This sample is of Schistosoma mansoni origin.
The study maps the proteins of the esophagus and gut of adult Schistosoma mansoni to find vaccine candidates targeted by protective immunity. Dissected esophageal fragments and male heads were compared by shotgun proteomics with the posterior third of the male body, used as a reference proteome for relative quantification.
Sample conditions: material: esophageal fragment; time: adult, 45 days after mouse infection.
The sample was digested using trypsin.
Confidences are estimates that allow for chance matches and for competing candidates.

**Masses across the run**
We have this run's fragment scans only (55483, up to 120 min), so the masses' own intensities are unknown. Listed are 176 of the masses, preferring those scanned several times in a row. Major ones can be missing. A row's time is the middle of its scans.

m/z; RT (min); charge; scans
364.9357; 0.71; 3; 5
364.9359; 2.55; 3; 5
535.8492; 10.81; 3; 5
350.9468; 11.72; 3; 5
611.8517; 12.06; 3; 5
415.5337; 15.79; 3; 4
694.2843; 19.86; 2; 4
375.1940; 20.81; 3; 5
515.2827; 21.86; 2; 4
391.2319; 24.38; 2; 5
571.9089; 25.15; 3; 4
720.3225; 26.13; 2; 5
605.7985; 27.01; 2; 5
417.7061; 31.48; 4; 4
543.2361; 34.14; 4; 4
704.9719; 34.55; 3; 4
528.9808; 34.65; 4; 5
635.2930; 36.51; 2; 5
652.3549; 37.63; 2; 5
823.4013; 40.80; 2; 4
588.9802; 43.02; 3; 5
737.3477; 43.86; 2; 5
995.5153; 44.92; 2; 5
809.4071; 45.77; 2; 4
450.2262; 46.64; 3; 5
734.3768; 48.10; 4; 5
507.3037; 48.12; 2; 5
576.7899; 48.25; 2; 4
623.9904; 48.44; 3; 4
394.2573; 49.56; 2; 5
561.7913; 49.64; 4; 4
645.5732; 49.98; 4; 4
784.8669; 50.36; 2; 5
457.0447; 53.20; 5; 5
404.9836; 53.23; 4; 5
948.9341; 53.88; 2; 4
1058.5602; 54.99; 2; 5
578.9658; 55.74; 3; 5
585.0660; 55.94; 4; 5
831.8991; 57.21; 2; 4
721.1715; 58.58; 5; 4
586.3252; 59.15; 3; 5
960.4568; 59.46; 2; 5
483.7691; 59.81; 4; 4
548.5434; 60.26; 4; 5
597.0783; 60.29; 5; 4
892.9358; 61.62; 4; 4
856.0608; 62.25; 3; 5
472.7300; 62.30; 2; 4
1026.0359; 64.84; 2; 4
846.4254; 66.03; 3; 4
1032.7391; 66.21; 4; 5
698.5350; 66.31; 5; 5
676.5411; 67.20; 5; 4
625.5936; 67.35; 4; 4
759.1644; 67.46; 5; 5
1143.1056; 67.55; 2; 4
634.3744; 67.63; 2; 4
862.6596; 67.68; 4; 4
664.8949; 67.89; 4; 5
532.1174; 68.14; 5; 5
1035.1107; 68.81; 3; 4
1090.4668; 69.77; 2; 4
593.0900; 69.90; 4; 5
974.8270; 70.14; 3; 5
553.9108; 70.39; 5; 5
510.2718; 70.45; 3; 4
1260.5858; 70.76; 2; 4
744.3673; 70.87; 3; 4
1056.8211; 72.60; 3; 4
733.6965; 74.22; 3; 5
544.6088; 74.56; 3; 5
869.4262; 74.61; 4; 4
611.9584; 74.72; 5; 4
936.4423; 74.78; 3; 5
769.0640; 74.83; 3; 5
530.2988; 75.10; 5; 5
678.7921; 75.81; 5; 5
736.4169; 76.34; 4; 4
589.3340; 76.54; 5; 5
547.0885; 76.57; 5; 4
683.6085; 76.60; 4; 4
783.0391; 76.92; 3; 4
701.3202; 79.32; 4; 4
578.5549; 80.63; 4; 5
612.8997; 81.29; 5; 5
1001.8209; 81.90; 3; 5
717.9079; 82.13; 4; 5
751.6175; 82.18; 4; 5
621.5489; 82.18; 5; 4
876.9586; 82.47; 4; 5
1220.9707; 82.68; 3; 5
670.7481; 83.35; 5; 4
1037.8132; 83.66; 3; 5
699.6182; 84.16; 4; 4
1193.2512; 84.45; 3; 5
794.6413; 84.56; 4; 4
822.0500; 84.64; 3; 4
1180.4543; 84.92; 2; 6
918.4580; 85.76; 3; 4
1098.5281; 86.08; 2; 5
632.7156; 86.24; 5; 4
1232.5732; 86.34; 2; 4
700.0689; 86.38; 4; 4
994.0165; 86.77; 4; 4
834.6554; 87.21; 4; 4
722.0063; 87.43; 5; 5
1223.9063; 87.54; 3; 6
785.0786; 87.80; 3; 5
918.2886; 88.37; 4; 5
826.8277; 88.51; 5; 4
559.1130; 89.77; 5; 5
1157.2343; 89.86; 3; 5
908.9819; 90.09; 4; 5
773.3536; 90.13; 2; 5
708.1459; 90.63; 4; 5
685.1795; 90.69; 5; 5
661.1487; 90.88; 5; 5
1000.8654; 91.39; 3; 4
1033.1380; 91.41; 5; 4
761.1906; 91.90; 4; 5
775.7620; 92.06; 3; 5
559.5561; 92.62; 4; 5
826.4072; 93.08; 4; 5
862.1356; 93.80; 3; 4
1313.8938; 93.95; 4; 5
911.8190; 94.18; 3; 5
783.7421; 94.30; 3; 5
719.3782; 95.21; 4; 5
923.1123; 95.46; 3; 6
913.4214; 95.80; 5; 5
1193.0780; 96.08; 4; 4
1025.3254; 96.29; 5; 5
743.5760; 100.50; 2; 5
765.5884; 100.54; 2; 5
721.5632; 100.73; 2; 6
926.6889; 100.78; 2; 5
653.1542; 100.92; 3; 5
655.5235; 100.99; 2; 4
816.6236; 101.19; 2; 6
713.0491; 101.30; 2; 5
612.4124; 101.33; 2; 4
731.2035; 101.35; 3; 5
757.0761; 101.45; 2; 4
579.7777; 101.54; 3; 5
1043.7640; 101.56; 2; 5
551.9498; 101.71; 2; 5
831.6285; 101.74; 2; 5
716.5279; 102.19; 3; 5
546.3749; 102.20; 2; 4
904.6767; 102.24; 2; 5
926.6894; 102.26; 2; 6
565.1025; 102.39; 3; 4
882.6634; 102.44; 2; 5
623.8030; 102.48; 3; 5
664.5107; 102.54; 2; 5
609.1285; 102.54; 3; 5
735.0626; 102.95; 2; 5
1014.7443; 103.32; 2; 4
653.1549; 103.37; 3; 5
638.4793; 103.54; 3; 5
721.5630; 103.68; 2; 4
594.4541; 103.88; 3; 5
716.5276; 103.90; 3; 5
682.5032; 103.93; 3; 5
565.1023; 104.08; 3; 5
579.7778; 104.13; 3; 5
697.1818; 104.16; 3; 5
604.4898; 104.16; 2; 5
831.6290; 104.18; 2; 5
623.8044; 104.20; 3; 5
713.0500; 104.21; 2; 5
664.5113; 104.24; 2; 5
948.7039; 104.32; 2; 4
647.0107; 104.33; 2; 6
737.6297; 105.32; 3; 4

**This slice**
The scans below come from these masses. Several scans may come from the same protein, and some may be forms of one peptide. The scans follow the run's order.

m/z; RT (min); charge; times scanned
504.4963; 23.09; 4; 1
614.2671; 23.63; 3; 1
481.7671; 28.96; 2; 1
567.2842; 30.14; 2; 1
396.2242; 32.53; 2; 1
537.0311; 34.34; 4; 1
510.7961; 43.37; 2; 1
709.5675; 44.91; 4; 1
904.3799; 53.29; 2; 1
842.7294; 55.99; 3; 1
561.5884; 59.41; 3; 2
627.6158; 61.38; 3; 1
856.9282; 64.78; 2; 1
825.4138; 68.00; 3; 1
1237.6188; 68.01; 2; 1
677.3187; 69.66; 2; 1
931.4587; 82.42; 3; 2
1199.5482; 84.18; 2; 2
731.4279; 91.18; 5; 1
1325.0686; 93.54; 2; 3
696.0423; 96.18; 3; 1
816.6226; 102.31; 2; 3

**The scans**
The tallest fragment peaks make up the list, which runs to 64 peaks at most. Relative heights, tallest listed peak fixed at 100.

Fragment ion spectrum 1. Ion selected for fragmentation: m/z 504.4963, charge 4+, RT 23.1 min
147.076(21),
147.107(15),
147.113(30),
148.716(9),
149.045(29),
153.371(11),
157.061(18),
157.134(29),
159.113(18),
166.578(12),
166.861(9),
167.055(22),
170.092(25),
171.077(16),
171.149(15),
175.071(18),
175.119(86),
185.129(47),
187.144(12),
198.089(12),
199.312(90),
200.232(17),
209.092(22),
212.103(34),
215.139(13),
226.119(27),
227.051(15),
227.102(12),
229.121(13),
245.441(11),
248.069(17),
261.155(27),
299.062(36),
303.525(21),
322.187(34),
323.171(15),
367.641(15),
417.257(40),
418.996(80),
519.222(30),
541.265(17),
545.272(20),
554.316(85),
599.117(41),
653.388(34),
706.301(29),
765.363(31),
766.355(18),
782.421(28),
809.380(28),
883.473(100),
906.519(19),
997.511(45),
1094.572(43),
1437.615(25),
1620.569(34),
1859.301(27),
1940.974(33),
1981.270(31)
Marked peaks: y7 at 883.473 | y1 at 175.119 | y4 at 554.316 | b2 at 185.129 | y8 at 997.511 | y9 at 1094.572 | y3 at 417.257 | y5 at 653.388 | b5 at 519.222 | a2 at 157.134 | y6 at 782.421 | internal-PNTEV at 541.265
Ranking: {"LASSC(+57.02)IDSSPNTEVHNKR": "near certain"}
Source protein: Drebrin-like protein (A0A5K4F1H5)

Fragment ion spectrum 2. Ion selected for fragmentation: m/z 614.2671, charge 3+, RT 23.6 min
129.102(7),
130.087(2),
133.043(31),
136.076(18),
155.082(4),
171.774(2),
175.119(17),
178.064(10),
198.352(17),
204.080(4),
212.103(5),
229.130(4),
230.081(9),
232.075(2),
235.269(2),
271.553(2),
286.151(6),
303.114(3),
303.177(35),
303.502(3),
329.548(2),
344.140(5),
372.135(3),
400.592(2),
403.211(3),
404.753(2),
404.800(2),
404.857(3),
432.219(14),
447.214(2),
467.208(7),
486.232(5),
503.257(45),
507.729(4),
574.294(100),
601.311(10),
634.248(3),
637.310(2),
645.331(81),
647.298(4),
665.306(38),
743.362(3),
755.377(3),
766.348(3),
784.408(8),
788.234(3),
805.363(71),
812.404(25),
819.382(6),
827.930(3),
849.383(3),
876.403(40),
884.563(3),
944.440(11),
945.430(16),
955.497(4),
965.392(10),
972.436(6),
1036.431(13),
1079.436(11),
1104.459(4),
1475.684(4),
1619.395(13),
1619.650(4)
Marked peaks: y5 at 574.294 | y6 at 645.331 | y7 at 805.363 | y4 at 503.257 | b8 at 876.403 | b5 at 665.306 | y2 at 303.177 | imm(C(cam)) at 133.043 | b8-CH4SO at 812.404 | imm(Y) at 136.076 | y1 at 175.119 | y3 at 432.219 | b9 at 1036.431 | y10 at 1079.436 | b5-CH4SO at 601.311 | y8 at 965.392 | b3 at 467.208 | b9-CH4SO at 972.436 | y2-NH3 at 286.151 | b7 at 819.382 | internal-PGG at 212.103 | y4-NH3 at 486.232 | internal-PG at 155.082 | internal-C(+57.02)A-CO at 204.080 | b5-H2O at 647.298 | internal-C(+57.02)AA at 303.114 | b7-CH4SO at 755.377 | b3-CH4SO at 403.211 | b11^2 at 634.248 | internal-PGGC(+57.02) at 372.135 | a5 at 637.310 | internal-C(+57.02)A at 232.075
Ranking: {"YM(+15.99)RPTPGGC(+57.02)C(+57.02)AAAEQR": "near certain"}
Source protein: MICOS complex subunit MIC19 (A0A3Q0KFK5)

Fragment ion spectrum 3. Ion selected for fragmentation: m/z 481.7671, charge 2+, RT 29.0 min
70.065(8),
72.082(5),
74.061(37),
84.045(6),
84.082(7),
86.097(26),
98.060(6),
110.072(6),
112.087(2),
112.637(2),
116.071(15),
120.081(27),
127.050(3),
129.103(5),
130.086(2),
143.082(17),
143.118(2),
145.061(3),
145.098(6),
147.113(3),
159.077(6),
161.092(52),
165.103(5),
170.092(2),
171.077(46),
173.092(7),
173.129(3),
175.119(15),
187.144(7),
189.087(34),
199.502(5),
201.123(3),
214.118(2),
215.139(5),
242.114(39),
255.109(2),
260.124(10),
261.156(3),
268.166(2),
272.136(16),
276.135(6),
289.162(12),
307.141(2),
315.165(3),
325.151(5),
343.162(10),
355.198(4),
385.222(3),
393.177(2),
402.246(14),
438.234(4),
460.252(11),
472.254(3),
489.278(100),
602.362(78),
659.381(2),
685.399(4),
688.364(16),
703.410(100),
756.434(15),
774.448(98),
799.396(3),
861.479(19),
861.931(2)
Marked peaks: y6 at 703.410 | y4 at 489.278 | y7 at 774.448 | y5 at 602.362 | a2 at 161.092 | b2-H2O at 171.077 | b3-H2O at 242.114 | a1 at 74.061 | b2 at 189.087 | imm(L/I) at 86.097 | y8 at 861.479 | y2-NH3 at 272.136 | y7-H2O at 756.434 | y1 at 175.119 | y3 at 402.246 | y2 at 289.162 | b4-H2O at 343.162 | b3 at 260.124 | internal-TL-CO at 187.144 | internal-AT at 173.092 | internal-AT-CO at 145.098 | internal-SA at 159.077 | internal-TL at 215.139 | y6-H2O at 685.399 | internal-LS-CO at 173.129 | internal-SIN at 315.165 | y3-NH3 at 385.222 | internal-LS at 201.123 | y4-NH3 at 472.254 | imm(R-NH3) at 112.087
Ranking: {"TSATLSINR": "near certain"}
Source protein: Serpin, putative (G4LYU6)

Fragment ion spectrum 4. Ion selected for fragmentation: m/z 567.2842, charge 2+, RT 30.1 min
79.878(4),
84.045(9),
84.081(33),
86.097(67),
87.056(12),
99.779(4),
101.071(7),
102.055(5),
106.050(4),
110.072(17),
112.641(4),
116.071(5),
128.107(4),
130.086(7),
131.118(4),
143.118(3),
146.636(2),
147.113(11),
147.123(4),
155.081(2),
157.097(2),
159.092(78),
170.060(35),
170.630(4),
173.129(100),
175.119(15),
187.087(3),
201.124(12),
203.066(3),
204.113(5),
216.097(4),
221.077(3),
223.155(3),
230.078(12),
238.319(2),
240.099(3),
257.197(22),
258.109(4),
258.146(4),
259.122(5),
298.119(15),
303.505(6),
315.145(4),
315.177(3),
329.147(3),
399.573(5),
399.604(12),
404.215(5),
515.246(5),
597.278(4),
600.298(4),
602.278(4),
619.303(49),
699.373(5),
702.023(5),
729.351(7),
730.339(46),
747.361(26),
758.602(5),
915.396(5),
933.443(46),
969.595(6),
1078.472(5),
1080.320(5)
Marked peaks: a2 at 173.129 | imm(W) at 159.092 | imm(L/I) at 86.097 | y5 at 619.303 | b6 at 730.339 | y7 at 933.443 | imm(K-NH3) at 84.081 | y6 at 747.361 | b2 at 201.124 | y1 at 147.113 | imm(E-H2O) at 84.045 | y6-H2O at 729.351 | imm(Q) at 101.071 | y1-NH3 at 130.086 | imm(E) at 102.055 | y3 at 404.215 | y4-NH3 at 515.246 | internal-WQ at 315.145 | internal-QE at 258.109 | y5-NH3 at 602.278 | y2-H2O at 258.146 | internal-QS at 216.097 | internal-QE-H2O at 240.099
Ranking: {"SIWQSQQEK": "near certain"}
Source protein: Drebrin-like protein (A0A5K4F1H5)

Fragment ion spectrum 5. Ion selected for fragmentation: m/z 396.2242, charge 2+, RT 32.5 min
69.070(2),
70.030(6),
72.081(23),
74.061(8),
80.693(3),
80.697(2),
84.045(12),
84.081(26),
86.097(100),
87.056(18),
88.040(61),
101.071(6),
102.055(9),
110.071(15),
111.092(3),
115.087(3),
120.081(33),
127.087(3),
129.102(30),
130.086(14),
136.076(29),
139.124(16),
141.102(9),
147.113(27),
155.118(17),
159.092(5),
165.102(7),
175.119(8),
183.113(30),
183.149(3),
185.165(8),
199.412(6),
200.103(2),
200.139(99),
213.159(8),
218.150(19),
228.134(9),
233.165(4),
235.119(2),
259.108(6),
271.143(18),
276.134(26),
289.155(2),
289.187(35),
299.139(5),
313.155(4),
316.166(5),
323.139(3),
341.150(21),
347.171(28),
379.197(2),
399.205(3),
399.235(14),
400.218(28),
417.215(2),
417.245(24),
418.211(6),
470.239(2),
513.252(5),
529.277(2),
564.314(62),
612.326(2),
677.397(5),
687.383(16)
Marked peaks: imm(L/I) at 86.097 | a2 at 200.139 | y5 at 564.314 | y3 at 289.187 | imm(F) at 120.081 | y1-H2O at 129.102 | y4-NH3 at 400.218 | internal-FQA at 347.171 | y1 at 147.113 | internal-FQ at 276.134 | imm(K-NH3) at 84.081 | y4 at 417.245 | y2 at 218.150 | a1 at 87.056 | y1-NH3 at 130.086 | y4-H2O at 399.235 | imm(Q-NH3) at 84.045 | b2 at 228.134 | internal-FQAA at 418.211 | imm(Q) at 101.071 | y6 at 677.397 | internal-QA at 200.103
Ranking: {"NLFQAAK": "near certain"}
Source protein: NSFL1 cofactor p47 (G4VAK6)

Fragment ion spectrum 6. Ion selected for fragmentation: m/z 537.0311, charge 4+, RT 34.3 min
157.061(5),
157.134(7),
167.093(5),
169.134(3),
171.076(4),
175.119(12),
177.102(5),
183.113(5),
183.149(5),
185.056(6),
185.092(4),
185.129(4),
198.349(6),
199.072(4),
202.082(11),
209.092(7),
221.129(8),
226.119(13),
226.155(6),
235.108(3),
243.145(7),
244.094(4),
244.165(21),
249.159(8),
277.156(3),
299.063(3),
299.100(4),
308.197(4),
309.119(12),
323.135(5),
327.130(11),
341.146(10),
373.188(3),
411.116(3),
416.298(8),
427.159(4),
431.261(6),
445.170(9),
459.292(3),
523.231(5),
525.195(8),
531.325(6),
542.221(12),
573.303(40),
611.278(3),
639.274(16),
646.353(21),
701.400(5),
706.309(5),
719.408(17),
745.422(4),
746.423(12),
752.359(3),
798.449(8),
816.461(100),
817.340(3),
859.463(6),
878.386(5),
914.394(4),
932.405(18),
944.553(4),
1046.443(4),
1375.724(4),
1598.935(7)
Marked peaks: y7 at 816.461 | internal-PPYSK at 573.303 | y2 at 244.165 | y6 at 719.408 | b6 at 639.274 | b5 at 542.221 | b2 at 202.082 | internal-NEP at 341.146 | b4 at 445.170 | y7-H2O at 798.449 | b5-NH3 at 525.195 | internal-NK at 243.145 | b2-NH3 at 185.056 | y2-H2O at 226.155 | y6-H2O at 701.400 | internal-NEP-H2O at 323.135 | y8 at 944.553 | b3-NH3 at 299.100 | internal-PPL at 308.197 | b4-H2O at 427.159 | y12-H2O at 1375.724 | internal-NE at 244.094 | a6 at 611.278 | b7 at 752.359 | y4 at 459.292
Ranking: {"SNNEPPLSTFNKPPYSKPK": "near certain"}
Source protein: NSFL1 cofactor p47 (G4VAK6)

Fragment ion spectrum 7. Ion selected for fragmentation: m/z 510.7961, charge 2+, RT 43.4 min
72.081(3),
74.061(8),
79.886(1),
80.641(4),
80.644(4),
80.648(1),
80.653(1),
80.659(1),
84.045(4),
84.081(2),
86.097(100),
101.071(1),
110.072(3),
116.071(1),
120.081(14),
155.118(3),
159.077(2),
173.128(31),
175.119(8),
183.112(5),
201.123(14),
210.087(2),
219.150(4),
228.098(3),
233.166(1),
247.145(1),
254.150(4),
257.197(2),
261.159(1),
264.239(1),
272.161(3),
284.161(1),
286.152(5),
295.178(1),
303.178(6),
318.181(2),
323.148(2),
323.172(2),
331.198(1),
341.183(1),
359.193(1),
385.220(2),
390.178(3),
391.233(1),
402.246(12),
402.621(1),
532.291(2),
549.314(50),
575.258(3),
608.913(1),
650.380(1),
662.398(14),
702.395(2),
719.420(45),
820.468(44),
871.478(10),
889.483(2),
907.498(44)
Marked peaks: imm(L/I) at 86.097 | y4 at 549.314 | y6 at 719.420 | y7 at 820.468 | y8 at 907.498 | a2 at 173.128 | imm(F) at 120.081 | y5 at 662.398 | b2 at 201.123 | y3 at 402.246 | imm(T) at 74.061 | y1 at 175.119 | y2 at 303.178 | b2-H2O at 183.112 | y2-NH3 at 286.152 | internal-FV-CO at 219.150 | internal-TGL-H2O at 254.150 | imm(Q-NH3) at 84.045 | internal-TGL at 272.161 | imm(V) at 72.081 | internal-TG at 159.077 | y3-NH3 at 385.220 | y8-H2O at 889.483 | internal-GLF at 318.181 | y4-NH3 at 532.291 | y6-NH3 at 702.395 | b4-H2O at 341.183 | a4 at 331.198 | b3-H2O at 284.161 | b4 at 359.193 | internal-LF-CO at 233.166 | imm(Q) at 101.071 | internal-FV at 247.145 | internal-LF at 261.159
Ranking: {"ISTGLFVQR": "near certain"}
Source protein: Serpin, putative (G4LYU6)

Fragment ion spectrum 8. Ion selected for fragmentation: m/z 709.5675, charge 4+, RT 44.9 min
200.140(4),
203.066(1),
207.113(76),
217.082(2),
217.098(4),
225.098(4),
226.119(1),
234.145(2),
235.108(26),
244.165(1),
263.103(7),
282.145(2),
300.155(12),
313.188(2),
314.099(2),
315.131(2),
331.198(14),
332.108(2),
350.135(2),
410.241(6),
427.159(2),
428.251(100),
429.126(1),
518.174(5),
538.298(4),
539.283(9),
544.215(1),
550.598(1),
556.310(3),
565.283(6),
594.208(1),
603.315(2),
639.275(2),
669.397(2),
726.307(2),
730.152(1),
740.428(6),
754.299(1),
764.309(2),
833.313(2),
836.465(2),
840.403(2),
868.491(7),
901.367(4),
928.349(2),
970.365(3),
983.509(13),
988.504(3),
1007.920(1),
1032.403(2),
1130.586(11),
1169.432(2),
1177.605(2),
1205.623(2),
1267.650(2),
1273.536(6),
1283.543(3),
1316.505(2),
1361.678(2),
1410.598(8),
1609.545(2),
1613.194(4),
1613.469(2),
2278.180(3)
Marked peaks: y4 at 428.251 | a2 at 207.113 | b2 at 235.108 | y3 at 331.198 | y9 at 983.509 | y10 at 1130.586 | y5-NH3 at 539.283 | y8 at 868.491 | internal-FD at 263.103 | y4-H2O at 410.241 | y7 at 740.428 | internal-HS at 225.098 | y5-H2O at 538.298 | b2-H2O at 217.098 | y5 at 556.310 | internal-FDS at 350.135 | y11 at 1267.650 | y2 at 234.145 | y3-H2O at 313.188 | y6 at 669.397 | internal-DSE at 332.108 | internal-PPS at 282.145 | internal-DQA at 315.131 | internal-SE at 217.082 | internal-DSE-H2O at 314.099 | internal-HSSD at 427.159 | internal-QP at 226.119 | internal-DS at 203.066
Ranking: {"AYFDSEDAVHSSDGSHFDQAIQPPSK": "very likely"}
Source protein: NSFL1 cofactor p47 (G4VAK6)

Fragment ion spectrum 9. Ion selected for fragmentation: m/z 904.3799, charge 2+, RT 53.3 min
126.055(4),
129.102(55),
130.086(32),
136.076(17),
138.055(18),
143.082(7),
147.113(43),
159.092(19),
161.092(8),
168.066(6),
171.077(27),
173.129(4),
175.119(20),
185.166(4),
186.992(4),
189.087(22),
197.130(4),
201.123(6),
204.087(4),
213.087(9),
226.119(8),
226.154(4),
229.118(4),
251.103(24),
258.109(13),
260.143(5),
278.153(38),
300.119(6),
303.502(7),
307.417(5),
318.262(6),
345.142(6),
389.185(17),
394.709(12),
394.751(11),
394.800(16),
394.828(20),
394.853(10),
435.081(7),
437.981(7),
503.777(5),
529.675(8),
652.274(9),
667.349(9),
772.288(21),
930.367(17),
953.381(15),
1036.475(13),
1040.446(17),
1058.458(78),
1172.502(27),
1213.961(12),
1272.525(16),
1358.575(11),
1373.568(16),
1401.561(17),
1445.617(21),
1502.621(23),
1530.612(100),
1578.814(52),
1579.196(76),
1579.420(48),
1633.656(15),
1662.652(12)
Marked peaks: nothing assigned
Ranking: none found

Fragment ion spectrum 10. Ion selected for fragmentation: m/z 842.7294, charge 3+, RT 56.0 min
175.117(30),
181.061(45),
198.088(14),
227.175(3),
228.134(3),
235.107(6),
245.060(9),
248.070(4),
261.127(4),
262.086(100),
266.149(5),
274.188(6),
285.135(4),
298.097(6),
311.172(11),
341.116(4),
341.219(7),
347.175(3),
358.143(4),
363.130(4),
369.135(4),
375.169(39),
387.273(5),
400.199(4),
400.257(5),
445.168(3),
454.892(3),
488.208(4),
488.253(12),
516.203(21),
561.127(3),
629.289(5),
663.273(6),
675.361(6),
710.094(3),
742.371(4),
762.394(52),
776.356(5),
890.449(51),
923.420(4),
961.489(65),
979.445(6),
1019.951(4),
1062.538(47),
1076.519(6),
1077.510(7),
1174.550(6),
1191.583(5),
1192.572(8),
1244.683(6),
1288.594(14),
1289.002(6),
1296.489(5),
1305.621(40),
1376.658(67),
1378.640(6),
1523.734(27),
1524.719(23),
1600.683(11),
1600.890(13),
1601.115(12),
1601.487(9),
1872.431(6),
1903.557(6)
Marked peaks: b2 at 262.086 | y12 at 1376.658 | y8 at 961.489 | y6 at 762.394 | y7 at 890.449 | y9 at 1062.538 | y11 at 1305.621 | b3 at 375.169 | y1 at 175.117 | y13 at 1523.734 | internal-FAC(+57.02)H at 516.203 | b2-CH4SO at 198.088 | y11-NH3 at 1288.594 | b4 at 488.253 | b3-CH4SO at 311.172 | b2-NH3 at 245.060 | internal-QLV at 341.219 | y18^2 at 1076.519 | y5 at 675.361 | y10-NH3 at 1174.550 | y2 at 274.188 | internal-C(+57.02)H at 298.097 | y10 at 1191.583 | y3 at 387.273 | internal-HF at 285.135 | internal-AC(+57.02)H at 369.135 | internal-M(+15.99)L at 261.127 | b3-NH3 at 358.143 | internal-SC(+57.02) at 248.070 | internal-LL at 227.175 | a3 at 347.175 | internal-C(+57.02)HF at 445.168
Ranking: {"NM(+15.99)LLFAC(+57.02)HFANETAQSC(+57.02)QLVR": "near certain"}
Source protein: Mitochondrial pyruvate carrier (G4VPA2)

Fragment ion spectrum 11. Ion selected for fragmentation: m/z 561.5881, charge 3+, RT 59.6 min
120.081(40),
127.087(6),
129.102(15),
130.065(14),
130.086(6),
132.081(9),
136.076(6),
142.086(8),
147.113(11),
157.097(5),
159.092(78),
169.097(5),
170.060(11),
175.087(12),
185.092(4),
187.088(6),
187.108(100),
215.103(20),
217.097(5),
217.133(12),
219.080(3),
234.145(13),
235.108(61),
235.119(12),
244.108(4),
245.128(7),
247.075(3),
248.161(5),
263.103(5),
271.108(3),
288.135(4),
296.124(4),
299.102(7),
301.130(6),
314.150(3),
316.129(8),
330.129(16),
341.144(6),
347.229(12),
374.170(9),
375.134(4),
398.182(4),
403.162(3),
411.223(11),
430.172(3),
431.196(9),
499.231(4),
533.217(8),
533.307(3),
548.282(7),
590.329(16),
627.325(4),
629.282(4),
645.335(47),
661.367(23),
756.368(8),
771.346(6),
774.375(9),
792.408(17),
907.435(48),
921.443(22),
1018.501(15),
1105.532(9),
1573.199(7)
Marked peaks: imm(W) at 159.092 | a2 at 235.108 | y5 at 645.335 | imm(F) at 120.081 | y7 at 921.443 | y8 at 1018.501 | y1-H2O at 129.102 | internal-PH at 235.119 | internal-PF-CO at 217.133 | y1 at 147.113 | y3 at 411.223 | y6 at 774.375 | y9 at 1105.532 | internal-PFE at 374.170 | internal-WE at 316.129 | y6-H2O at 756.368 | internal-PF at 245.128 | y4 at 548.282 | internal-PFEPHY at 771.346 | internal-HY at 301.130 | y1-NH3 at 130.086 | imm(Y) at 136.076 | b2 at 263.103 | internal-SP-CO at 157.097 | y2 at 248.161 | internal-PHY at 398.182 | internal-WE-CO at 288.135 | internal-PHYT at 499.231 | y5-H2O at 627.325 | internal-SP at 185.092 | internal-WES at 403.162
Ranking: {"DFWESPFEPHYTK": "near certain"}
Source protein: Serpin, putative (G4LYU6)

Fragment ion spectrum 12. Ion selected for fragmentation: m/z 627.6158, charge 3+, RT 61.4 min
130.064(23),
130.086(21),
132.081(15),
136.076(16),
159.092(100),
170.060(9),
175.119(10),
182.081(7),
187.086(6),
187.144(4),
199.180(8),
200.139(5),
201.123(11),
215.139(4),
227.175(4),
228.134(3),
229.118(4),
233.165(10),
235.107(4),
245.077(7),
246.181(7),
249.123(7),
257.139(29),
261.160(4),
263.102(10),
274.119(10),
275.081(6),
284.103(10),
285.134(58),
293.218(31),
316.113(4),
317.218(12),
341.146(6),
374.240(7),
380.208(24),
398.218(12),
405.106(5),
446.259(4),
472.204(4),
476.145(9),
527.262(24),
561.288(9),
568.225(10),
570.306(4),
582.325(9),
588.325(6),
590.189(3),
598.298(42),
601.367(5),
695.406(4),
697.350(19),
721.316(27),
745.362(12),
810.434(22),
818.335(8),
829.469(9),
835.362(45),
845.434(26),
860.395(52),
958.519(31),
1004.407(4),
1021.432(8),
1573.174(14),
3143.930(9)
Marked peaks: imm(W) at 159.092 | b2 at 285.134 | b7 at 860.395 | y7 at 835.362 | b5 at 598.298 | a2 at 257.139 | y6 at 721.316 | b3-H2O at 380.208 | b4 at 527.262 | y1-NH3 at 130.086 | y3 at 317.218 | b6 at 745.362 | b3 at 398.218 | internal-FL-CO at 233.165 | internal-FD at 263.102 | y5 at 561.288 | internal-C(+57.02)DEA at 476.145 | y8 at 1021.432 | b13^2 at 818.335 | internal-DE at 245.077 | y2 at 246.181 | internal-NC(+57.02) at 275.081 | internal-C(+57.02)DE at 405.106 | internal-FL at 261.160 | y4 at 446.259 | a5 at 570.306 | y8-NH3 at 1004.407 | internal-DEA at 316.113 | internal-FD-CO at 235.107
Ranking: {"HFLEAFDWNC(+57.02)DEAVK": "near certain"}
Source protein: NSFL1 cofactor p47 (G4VAK6)
Another precursor seems to contribute: DLKPENILLDENLNIK/3 at m/z 627.68, with b2 at 229.118 | y3 at 374.240 | y5 at 601.367 | b6 at 697.350 | b7 at 810.434 | y7 at 845.434 | y8 at 958.519

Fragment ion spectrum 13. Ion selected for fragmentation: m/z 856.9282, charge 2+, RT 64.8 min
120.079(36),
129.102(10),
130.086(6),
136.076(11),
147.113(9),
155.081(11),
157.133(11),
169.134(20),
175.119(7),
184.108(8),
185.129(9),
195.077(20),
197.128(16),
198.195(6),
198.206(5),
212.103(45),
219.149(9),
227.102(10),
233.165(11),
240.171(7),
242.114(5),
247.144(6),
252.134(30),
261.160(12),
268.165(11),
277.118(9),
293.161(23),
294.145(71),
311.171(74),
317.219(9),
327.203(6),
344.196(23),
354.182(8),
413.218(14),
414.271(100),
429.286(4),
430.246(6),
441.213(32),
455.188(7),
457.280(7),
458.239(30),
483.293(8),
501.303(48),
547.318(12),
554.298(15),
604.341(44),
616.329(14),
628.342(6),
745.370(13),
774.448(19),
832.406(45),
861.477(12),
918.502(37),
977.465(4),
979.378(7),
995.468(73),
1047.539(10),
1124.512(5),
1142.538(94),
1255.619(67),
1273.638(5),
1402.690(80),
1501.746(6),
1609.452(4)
Marked peaks: y4 at 414.271 | y10 at 1142.538 | y12 at 1402.690 | b3 at 311.171 | y9 at 995.468 | b3-NH3 at 294.145 | y11 at 1255.619 | y5 at 501.303 | y8 at 832.406 | b2 at 212.103 | imm(F) at 120.079 | b4-NH3 at 441.213 | b4 at 458.239 | b3-H2O at 293.161 | internal-PVF at 344.196 | internal-PV-CO at 169.134 | b2-NH3 at 195.077 | internal-PV at 197.128 | b5-NH3 at 554.298 | y6 at 616.329 | y7 at 745.370 | internal-FL at 261.160 | internal-PGI at 268.165 | internal-FL-CO at 233.165 | internal-PG at 155.081 | imm(Y) at 136.076 | y1-H2O at 129.102 | y1 at 147.113 | internal-VF-CO at 219.149 | y3 at 317.219 | y5-H2O at 483.293 | a2 at 184.108 | internal-PVFL at 457.280 | a4 at 430.246 | internal-VF at 247.144 | y13 at 1501.746 | y1-NH3 at 130.086 | internal-SPG at 242.114 | y9-H2O at 977.465
Ranking: {"NPVFLFYSEDSPGIK": "near certain"}
Source protein: Protein transport protein Sec61 subunit beta (G4VG47)
Another precursor seems to contribute: AIMPNNEFFDDPEEGSGLGGTTLR/3 at m/z 856.39, with y1 at 175.119 | b2 at 185.129 | b4 at 413.218 | y5 at 547.318 | y6 at 604.341 | y8 at 774.448 | y9 at 861.477 | y10 at 918.502 | y11 at 1047.539 | y13 at 1273.638

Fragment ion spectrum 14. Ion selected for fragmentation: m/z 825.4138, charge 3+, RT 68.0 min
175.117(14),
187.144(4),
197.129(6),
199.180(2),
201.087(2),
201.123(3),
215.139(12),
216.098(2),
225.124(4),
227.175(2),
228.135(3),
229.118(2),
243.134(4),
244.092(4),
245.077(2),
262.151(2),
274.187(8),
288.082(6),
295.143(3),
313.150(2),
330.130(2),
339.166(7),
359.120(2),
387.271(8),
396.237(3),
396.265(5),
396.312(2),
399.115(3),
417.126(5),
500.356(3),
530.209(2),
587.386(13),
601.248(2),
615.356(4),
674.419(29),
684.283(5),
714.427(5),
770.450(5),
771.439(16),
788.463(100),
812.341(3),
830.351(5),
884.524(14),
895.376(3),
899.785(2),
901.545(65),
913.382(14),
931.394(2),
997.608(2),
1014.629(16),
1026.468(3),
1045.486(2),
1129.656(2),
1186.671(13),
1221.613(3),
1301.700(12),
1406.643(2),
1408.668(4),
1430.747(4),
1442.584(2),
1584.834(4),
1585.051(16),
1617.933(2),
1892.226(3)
Marked peaks: y7 at 788.463 | y8 at 901.545 | y6 at 674.419 | y9 at 1014.629 | y7-NH3 at 771.439 | y1 at 175.117 | b8-H2O at 913.382 | y8-NH3 at 884.524 | y5 at 587.386 | y11 at 1186.671 | y12 at 1301.700 | a2 at 215.139 | y2 at 274.187 | y3 at 387.271 | b3-H2O at 339.166 | internal-DGD at 288.082 | y7-H2O at 770.450 | internal-EDGD at 417.126 | b6-H2O at 684.283 | b7 at 830.351 | y13 at 1430.747 | internal-NE at 244.092 | b2 at 243.134 | b2-H2O at 225.124 | y4 at 500.356 | b9-H2O at 1026.468 | internal-LN at 228.135 | internal-SL at 201.123 | b7-H2O at 812.341 | internal-NED at 359.120 | b13-H2O at 1442.584 | b5 at 601.248 | y10 at 1129.656 | internal-ED at 245.077 | y9-NH3 at 997.608 | b8 at 931.394 | internal-LL at 227.175 | internal-DL at 229.118 | internal-NE-CO at 216.098 | internal-LL-CO at 199.180
Ranking: {"ELNEDTQTLEDGDLLNSSLIVR": "near certain"}
Source protein: NSFL1 cofactor p47 (G4VAK6)

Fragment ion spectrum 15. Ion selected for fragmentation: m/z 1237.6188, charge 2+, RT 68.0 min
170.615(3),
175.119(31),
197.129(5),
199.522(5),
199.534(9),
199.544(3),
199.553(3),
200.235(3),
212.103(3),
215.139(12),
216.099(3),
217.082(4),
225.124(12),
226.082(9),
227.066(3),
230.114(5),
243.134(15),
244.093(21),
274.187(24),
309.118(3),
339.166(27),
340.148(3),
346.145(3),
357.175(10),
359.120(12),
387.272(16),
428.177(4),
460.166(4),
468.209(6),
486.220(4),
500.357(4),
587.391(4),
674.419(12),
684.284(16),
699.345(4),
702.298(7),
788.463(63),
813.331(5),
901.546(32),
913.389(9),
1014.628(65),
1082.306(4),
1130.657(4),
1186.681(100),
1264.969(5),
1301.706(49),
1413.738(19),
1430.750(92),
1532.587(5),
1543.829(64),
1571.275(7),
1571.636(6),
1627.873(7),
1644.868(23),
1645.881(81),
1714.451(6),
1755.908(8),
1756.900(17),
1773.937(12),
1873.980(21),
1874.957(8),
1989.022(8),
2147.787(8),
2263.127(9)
The same neutral mass as scan 14, in a different charge state and at about the same time. The peaks in common include scan 14's y5, y6, y7, y8, y9, y11, y12 and y13.
Marked peaks: y11 at 1186.681 | y13 at 1430.750 | y9 at 1014.628 | y14 at 1543.829 | y7 at 788.463 | y12 at 1301.706 | y8 at 901.546 | y1 at 175.119 | b3-H2O at 339.166 | y2 at 274.187 | y15 at 1644.868 | y17 at 1873.980 | internal-NE at 244.093 | y13-NH3 at 1413.738 | y3 at 387.272 | b6-H2O at 684.284 | b2 at 243.134 | b2-H2O at 225.124 | internal-NED at 359.120 | a2 at 215.139 | y6 at 674.419 | b3 at 357.175 | b8-H2O at 913.389 | internal-NE-H2O at 226.082 | y18 at 1989.022 | y16-NH3 at 1755.908 | b6 at 702.298 | y15-NH3 at 1627.873 | b4-H2O at 468.209 | b7-NH3 at 813.331 | internal-TQ at 230.114 | y4 at 500.357 | y5 at 587.391 | b4 at 486.220 | internal-NEDT at 460.166 | internal-DT at 217.082 | b3-NH3 at 340.148 | internal-NE-CO at 216.099 | internal-TQ-H2O at 212.103
Ranking: {"ELNEDTQTLEDGDLLNSSLIVR": "near certain"}
Source protein: NSFL1 cofactor p47 (G4VAK6)

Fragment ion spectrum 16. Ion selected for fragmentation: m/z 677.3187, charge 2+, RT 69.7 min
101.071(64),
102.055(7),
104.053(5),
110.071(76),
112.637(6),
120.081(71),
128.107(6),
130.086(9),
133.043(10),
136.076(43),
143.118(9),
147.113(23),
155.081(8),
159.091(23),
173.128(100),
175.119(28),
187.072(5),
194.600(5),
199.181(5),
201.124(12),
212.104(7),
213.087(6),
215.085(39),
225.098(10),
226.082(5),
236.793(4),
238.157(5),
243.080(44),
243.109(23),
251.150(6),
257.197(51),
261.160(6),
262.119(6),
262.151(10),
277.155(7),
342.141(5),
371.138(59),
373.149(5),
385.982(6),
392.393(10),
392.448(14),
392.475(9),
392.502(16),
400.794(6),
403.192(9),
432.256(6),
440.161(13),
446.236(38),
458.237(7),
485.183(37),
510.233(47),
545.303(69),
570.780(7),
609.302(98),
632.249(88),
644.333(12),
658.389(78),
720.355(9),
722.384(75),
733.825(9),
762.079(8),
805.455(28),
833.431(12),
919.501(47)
Marked peaks: y5 at 609.302 | b5 at 632.249 | y6-CH4SO at 658.389 | y6 at 722.384 | imm(F) at 120.081 | y5-CH4SO at 545.303 | imm(Q) at 101.071 | b3 at 371.138 | y8-CH4SO at 919.501 | y4 at 510.233 | b2 at 243.080 | a2 at 215.085 | y4-CH4SO at 446.236 | b4 at 485.183 | y1 at 175.119 | y7-CH4SO at 805.455 | y2 at 262.151 | imm(M) at 104.053
Ranking: {"C(+39.99)VQNFLVTM(+15.99)SR": "likely"}
Source protein: MICOS complex subunit MIC19 (A0A3Q0KFK5), if the peptide is right

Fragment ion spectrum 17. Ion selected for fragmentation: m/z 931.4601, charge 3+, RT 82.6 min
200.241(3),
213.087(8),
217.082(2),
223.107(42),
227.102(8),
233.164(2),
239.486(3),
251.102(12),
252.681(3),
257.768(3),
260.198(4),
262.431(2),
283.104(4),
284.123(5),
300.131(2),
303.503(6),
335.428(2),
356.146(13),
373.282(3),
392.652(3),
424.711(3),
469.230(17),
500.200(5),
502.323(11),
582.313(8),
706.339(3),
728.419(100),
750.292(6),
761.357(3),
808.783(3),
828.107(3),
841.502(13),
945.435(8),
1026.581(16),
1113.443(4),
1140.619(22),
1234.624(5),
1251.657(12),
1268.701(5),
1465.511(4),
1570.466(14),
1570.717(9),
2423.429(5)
Marked peaks: y6 at 728.419 | a2 at 223.107 | y10 at 1140.619 | internal-IPEE at 469.230 | y9 at 1026.581 | y7 at 841.502 | internal-PEE at 356.146 | b2 at 251.102 | y11-NH3 at 1251.657 | y4 at 502.323 | internal-DP at 213.087 | internal-PE at 227.102 | internal-PEELL at 582.313 | b7 at 750.292 | internal-PDASE at 500.200 | internal-PDA at 284.123 | b10 at 1113.443 | y2 at 260.198 | y3 at 373.282 | internal-QNG at 300.131 | internal-TD at 217.082
Ranking: {"SYTDPDASEFLNAIQNGQIPEELLK": "very likely"}
Source protein: NSFL1 cofactor p47 (G4VAK6)

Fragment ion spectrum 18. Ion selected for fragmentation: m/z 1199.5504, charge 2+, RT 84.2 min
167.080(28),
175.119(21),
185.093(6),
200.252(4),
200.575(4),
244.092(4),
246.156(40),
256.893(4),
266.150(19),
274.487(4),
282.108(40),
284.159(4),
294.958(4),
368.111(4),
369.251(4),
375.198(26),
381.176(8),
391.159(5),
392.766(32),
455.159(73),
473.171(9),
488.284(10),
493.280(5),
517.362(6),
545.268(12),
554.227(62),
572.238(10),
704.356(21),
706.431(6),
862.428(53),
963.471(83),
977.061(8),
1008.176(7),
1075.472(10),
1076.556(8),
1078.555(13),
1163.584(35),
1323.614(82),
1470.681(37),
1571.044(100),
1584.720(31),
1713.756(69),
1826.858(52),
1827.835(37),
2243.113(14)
Marked peaks: y9 at 963.471 | y12 at 1323.614 | b4-H2O at 455.159 | y15 at 1713.756 | b5-H2O at 554.227 | y8 at 862.428 | y16 at 1826.858 | y2 at 246.156 | y13 at 1470.681 | y11 at 1163.584 | y14 at 1584.720 | internal-PS-H2O at 167.080 | y3 at 375.198 | y6 at 704.356 | y1 at 175.119 | internal-PSV-H2O at 266.150 | b5 at 572.238 | b9 at 1075.472 | y4 at 488.284 | b4 at 473.171 | y10 at 1076.556 | internal-PS at 185.093 | internal-ENF at 391.159 | internal-PSV at 284.159 | internal-EN at 244.092
Ranking: {"(+42.01)-MDPSVIENFC(+57.02)SITGTSEIEAR": "near certain"}
Source protein: NSFL1 cofactor p47 (G4VAK6)

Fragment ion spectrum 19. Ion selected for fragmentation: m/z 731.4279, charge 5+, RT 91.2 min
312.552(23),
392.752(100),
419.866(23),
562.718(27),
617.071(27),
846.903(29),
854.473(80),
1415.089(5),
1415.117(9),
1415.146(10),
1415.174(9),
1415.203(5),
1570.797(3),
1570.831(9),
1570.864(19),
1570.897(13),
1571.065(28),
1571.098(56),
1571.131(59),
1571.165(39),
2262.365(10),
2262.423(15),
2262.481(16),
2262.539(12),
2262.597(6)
Marked peaks: nothing assigned
Ranking: unknown

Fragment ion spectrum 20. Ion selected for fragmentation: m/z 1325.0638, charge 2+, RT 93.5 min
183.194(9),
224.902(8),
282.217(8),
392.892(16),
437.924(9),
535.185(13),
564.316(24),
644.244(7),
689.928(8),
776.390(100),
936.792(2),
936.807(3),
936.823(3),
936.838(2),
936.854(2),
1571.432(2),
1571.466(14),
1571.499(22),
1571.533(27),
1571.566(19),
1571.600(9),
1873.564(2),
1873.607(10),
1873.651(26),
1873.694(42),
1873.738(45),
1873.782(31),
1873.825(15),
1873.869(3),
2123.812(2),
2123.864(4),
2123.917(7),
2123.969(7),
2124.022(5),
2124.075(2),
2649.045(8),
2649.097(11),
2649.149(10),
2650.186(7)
Marked peaks: nothing assigned
Ranking: no confident match

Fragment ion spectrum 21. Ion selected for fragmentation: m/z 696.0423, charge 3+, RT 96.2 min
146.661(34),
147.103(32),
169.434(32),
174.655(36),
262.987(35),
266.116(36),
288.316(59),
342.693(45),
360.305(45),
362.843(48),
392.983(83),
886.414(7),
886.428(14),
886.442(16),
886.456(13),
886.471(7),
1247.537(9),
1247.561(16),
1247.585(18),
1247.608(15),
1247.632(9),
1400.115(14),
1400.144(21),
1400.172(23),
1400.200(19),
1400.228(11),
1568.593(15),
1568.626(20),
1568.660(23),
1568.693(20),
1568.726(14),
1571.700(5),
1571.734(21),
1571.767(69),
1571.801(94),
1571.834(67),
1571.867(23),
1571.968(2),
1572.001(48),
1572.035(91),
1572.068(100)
Marked peaks: nothing assigned
Ranking: no peptide assigned

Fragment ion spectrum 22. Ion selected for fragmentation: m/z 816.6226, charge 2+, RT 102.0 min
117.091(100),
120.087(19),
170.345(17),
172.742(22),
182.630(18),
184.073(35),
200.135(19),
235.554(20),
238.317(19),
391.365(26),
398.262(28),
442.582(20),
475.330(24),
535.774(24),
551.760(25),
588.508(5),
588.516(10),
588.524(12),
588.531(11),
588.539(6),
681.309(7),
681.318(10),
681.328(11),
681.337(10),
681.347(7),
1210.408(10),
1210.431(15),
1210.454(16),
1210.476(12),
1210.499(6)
Marked peaks: nothing assigned
Ranking: unknown

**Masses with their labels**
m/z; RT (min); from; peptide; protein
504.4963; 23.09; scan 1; LASSC(+57.02)IDSSPNTEVHNKR; Drebrin-like protein (A0A5K4F1H5)
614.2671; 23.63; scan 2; YM(+15.99)RPTPGGC(+57.02)C(+57.02)AAAEQR; MICOS complex subunit MIC19 (A0A3Q0KFK5)
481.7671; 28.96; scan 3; TSATLSINR; Serpin, putative (G4LYU6)
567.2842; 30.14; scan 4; SIWQSQQEK; Drebrin-like protein (A0A5K4F1H5)
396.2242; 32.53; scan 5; NLFQAAK; NSFL1 cofactor p47 (G4VAK6)
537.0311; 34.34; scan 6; SNNEPPLSTFNKPPYSKPK; NSFL1 cofactor p47 (G4VAK6)
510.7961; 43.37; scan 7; ISTGLFVQR; Serpin, putative (G4LYU6)
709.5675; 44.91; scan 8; AYFDSEDAVHSSDGSHFDQAIQPPSK; NSFL1 cofactor p47 (G4VAK6)
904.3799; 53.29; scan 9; unknown; -
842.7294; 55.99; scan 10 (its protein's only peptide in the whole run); NM(+15.99)LLFAC(+57.02)HFANETAQSC(+57.02)QLVR; Mitochondrial pyruvate carrier (G4VPA2) (rests on one peptide)
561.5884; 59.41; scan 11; DFWESPFEPHYTK; Serpin, putative (G4LYU6)
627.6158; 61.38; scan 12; HFLEAFDWNC(+57.02)DEAVK; NSFL1 cofactor p47 (G4VAK6)
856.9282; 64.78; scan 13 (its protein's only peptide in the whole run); NPVFLFYSEDSPGIK; Protein transport protein Sec61 subunit beta (G4VG47) (rests on one peptide)
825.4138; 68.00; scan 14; ELNEDTQTLEDGDLLNSSLIVR; NSFL1 cofactor p47 (G4VAK6)
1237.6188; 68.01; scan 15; ELNEDTQTLEDGDLLNSSLIVR; NSFL1 cofactor p47 (G4VAK6)
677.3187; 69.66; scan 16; C(+39.99)VQNFLVTM(+15.99)SR (uncertain); MICOS complex subunit MIC19 (A0A3Q0KFK5), if the peptide is right
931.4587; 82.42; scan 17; SYTDPDASEFLNAIQNGQIPEELLK; NSFL1 cofactor p47 (G4VAK6)
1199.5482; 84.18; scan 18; (+42.01)-MDPSVIENFC(+57.02)SITGTSEIEAR; NSFL1 cofactor p47 (G4VAK6)
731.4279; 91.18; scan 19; unknown; -
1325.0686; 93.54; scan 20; unknown; -
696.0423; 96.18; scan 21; unknown; -
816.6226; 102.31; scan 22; unknown; -

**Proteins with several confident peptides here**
- Scans 1 and 4: 2 peptides of Drebrin-like protein (A0A5K4F1H5). These scans cover residues 172-180 and 431-448 of its 508 residues.
- Scans 3, 7 and 11: 3 peptides of Serpin, putative (G4LYU6). These scans cover residues 117-125, 154-162 and 196-208 of its 406 residues.
- Scans 5, 6, 8, 12, 14, 15, 17 and 18: 7 peptides of NSFL1 cofactor p47 (G4VAK6). These scans cover residues 1-81, 141-147, 225-249 and 371-392 of its 394 residues.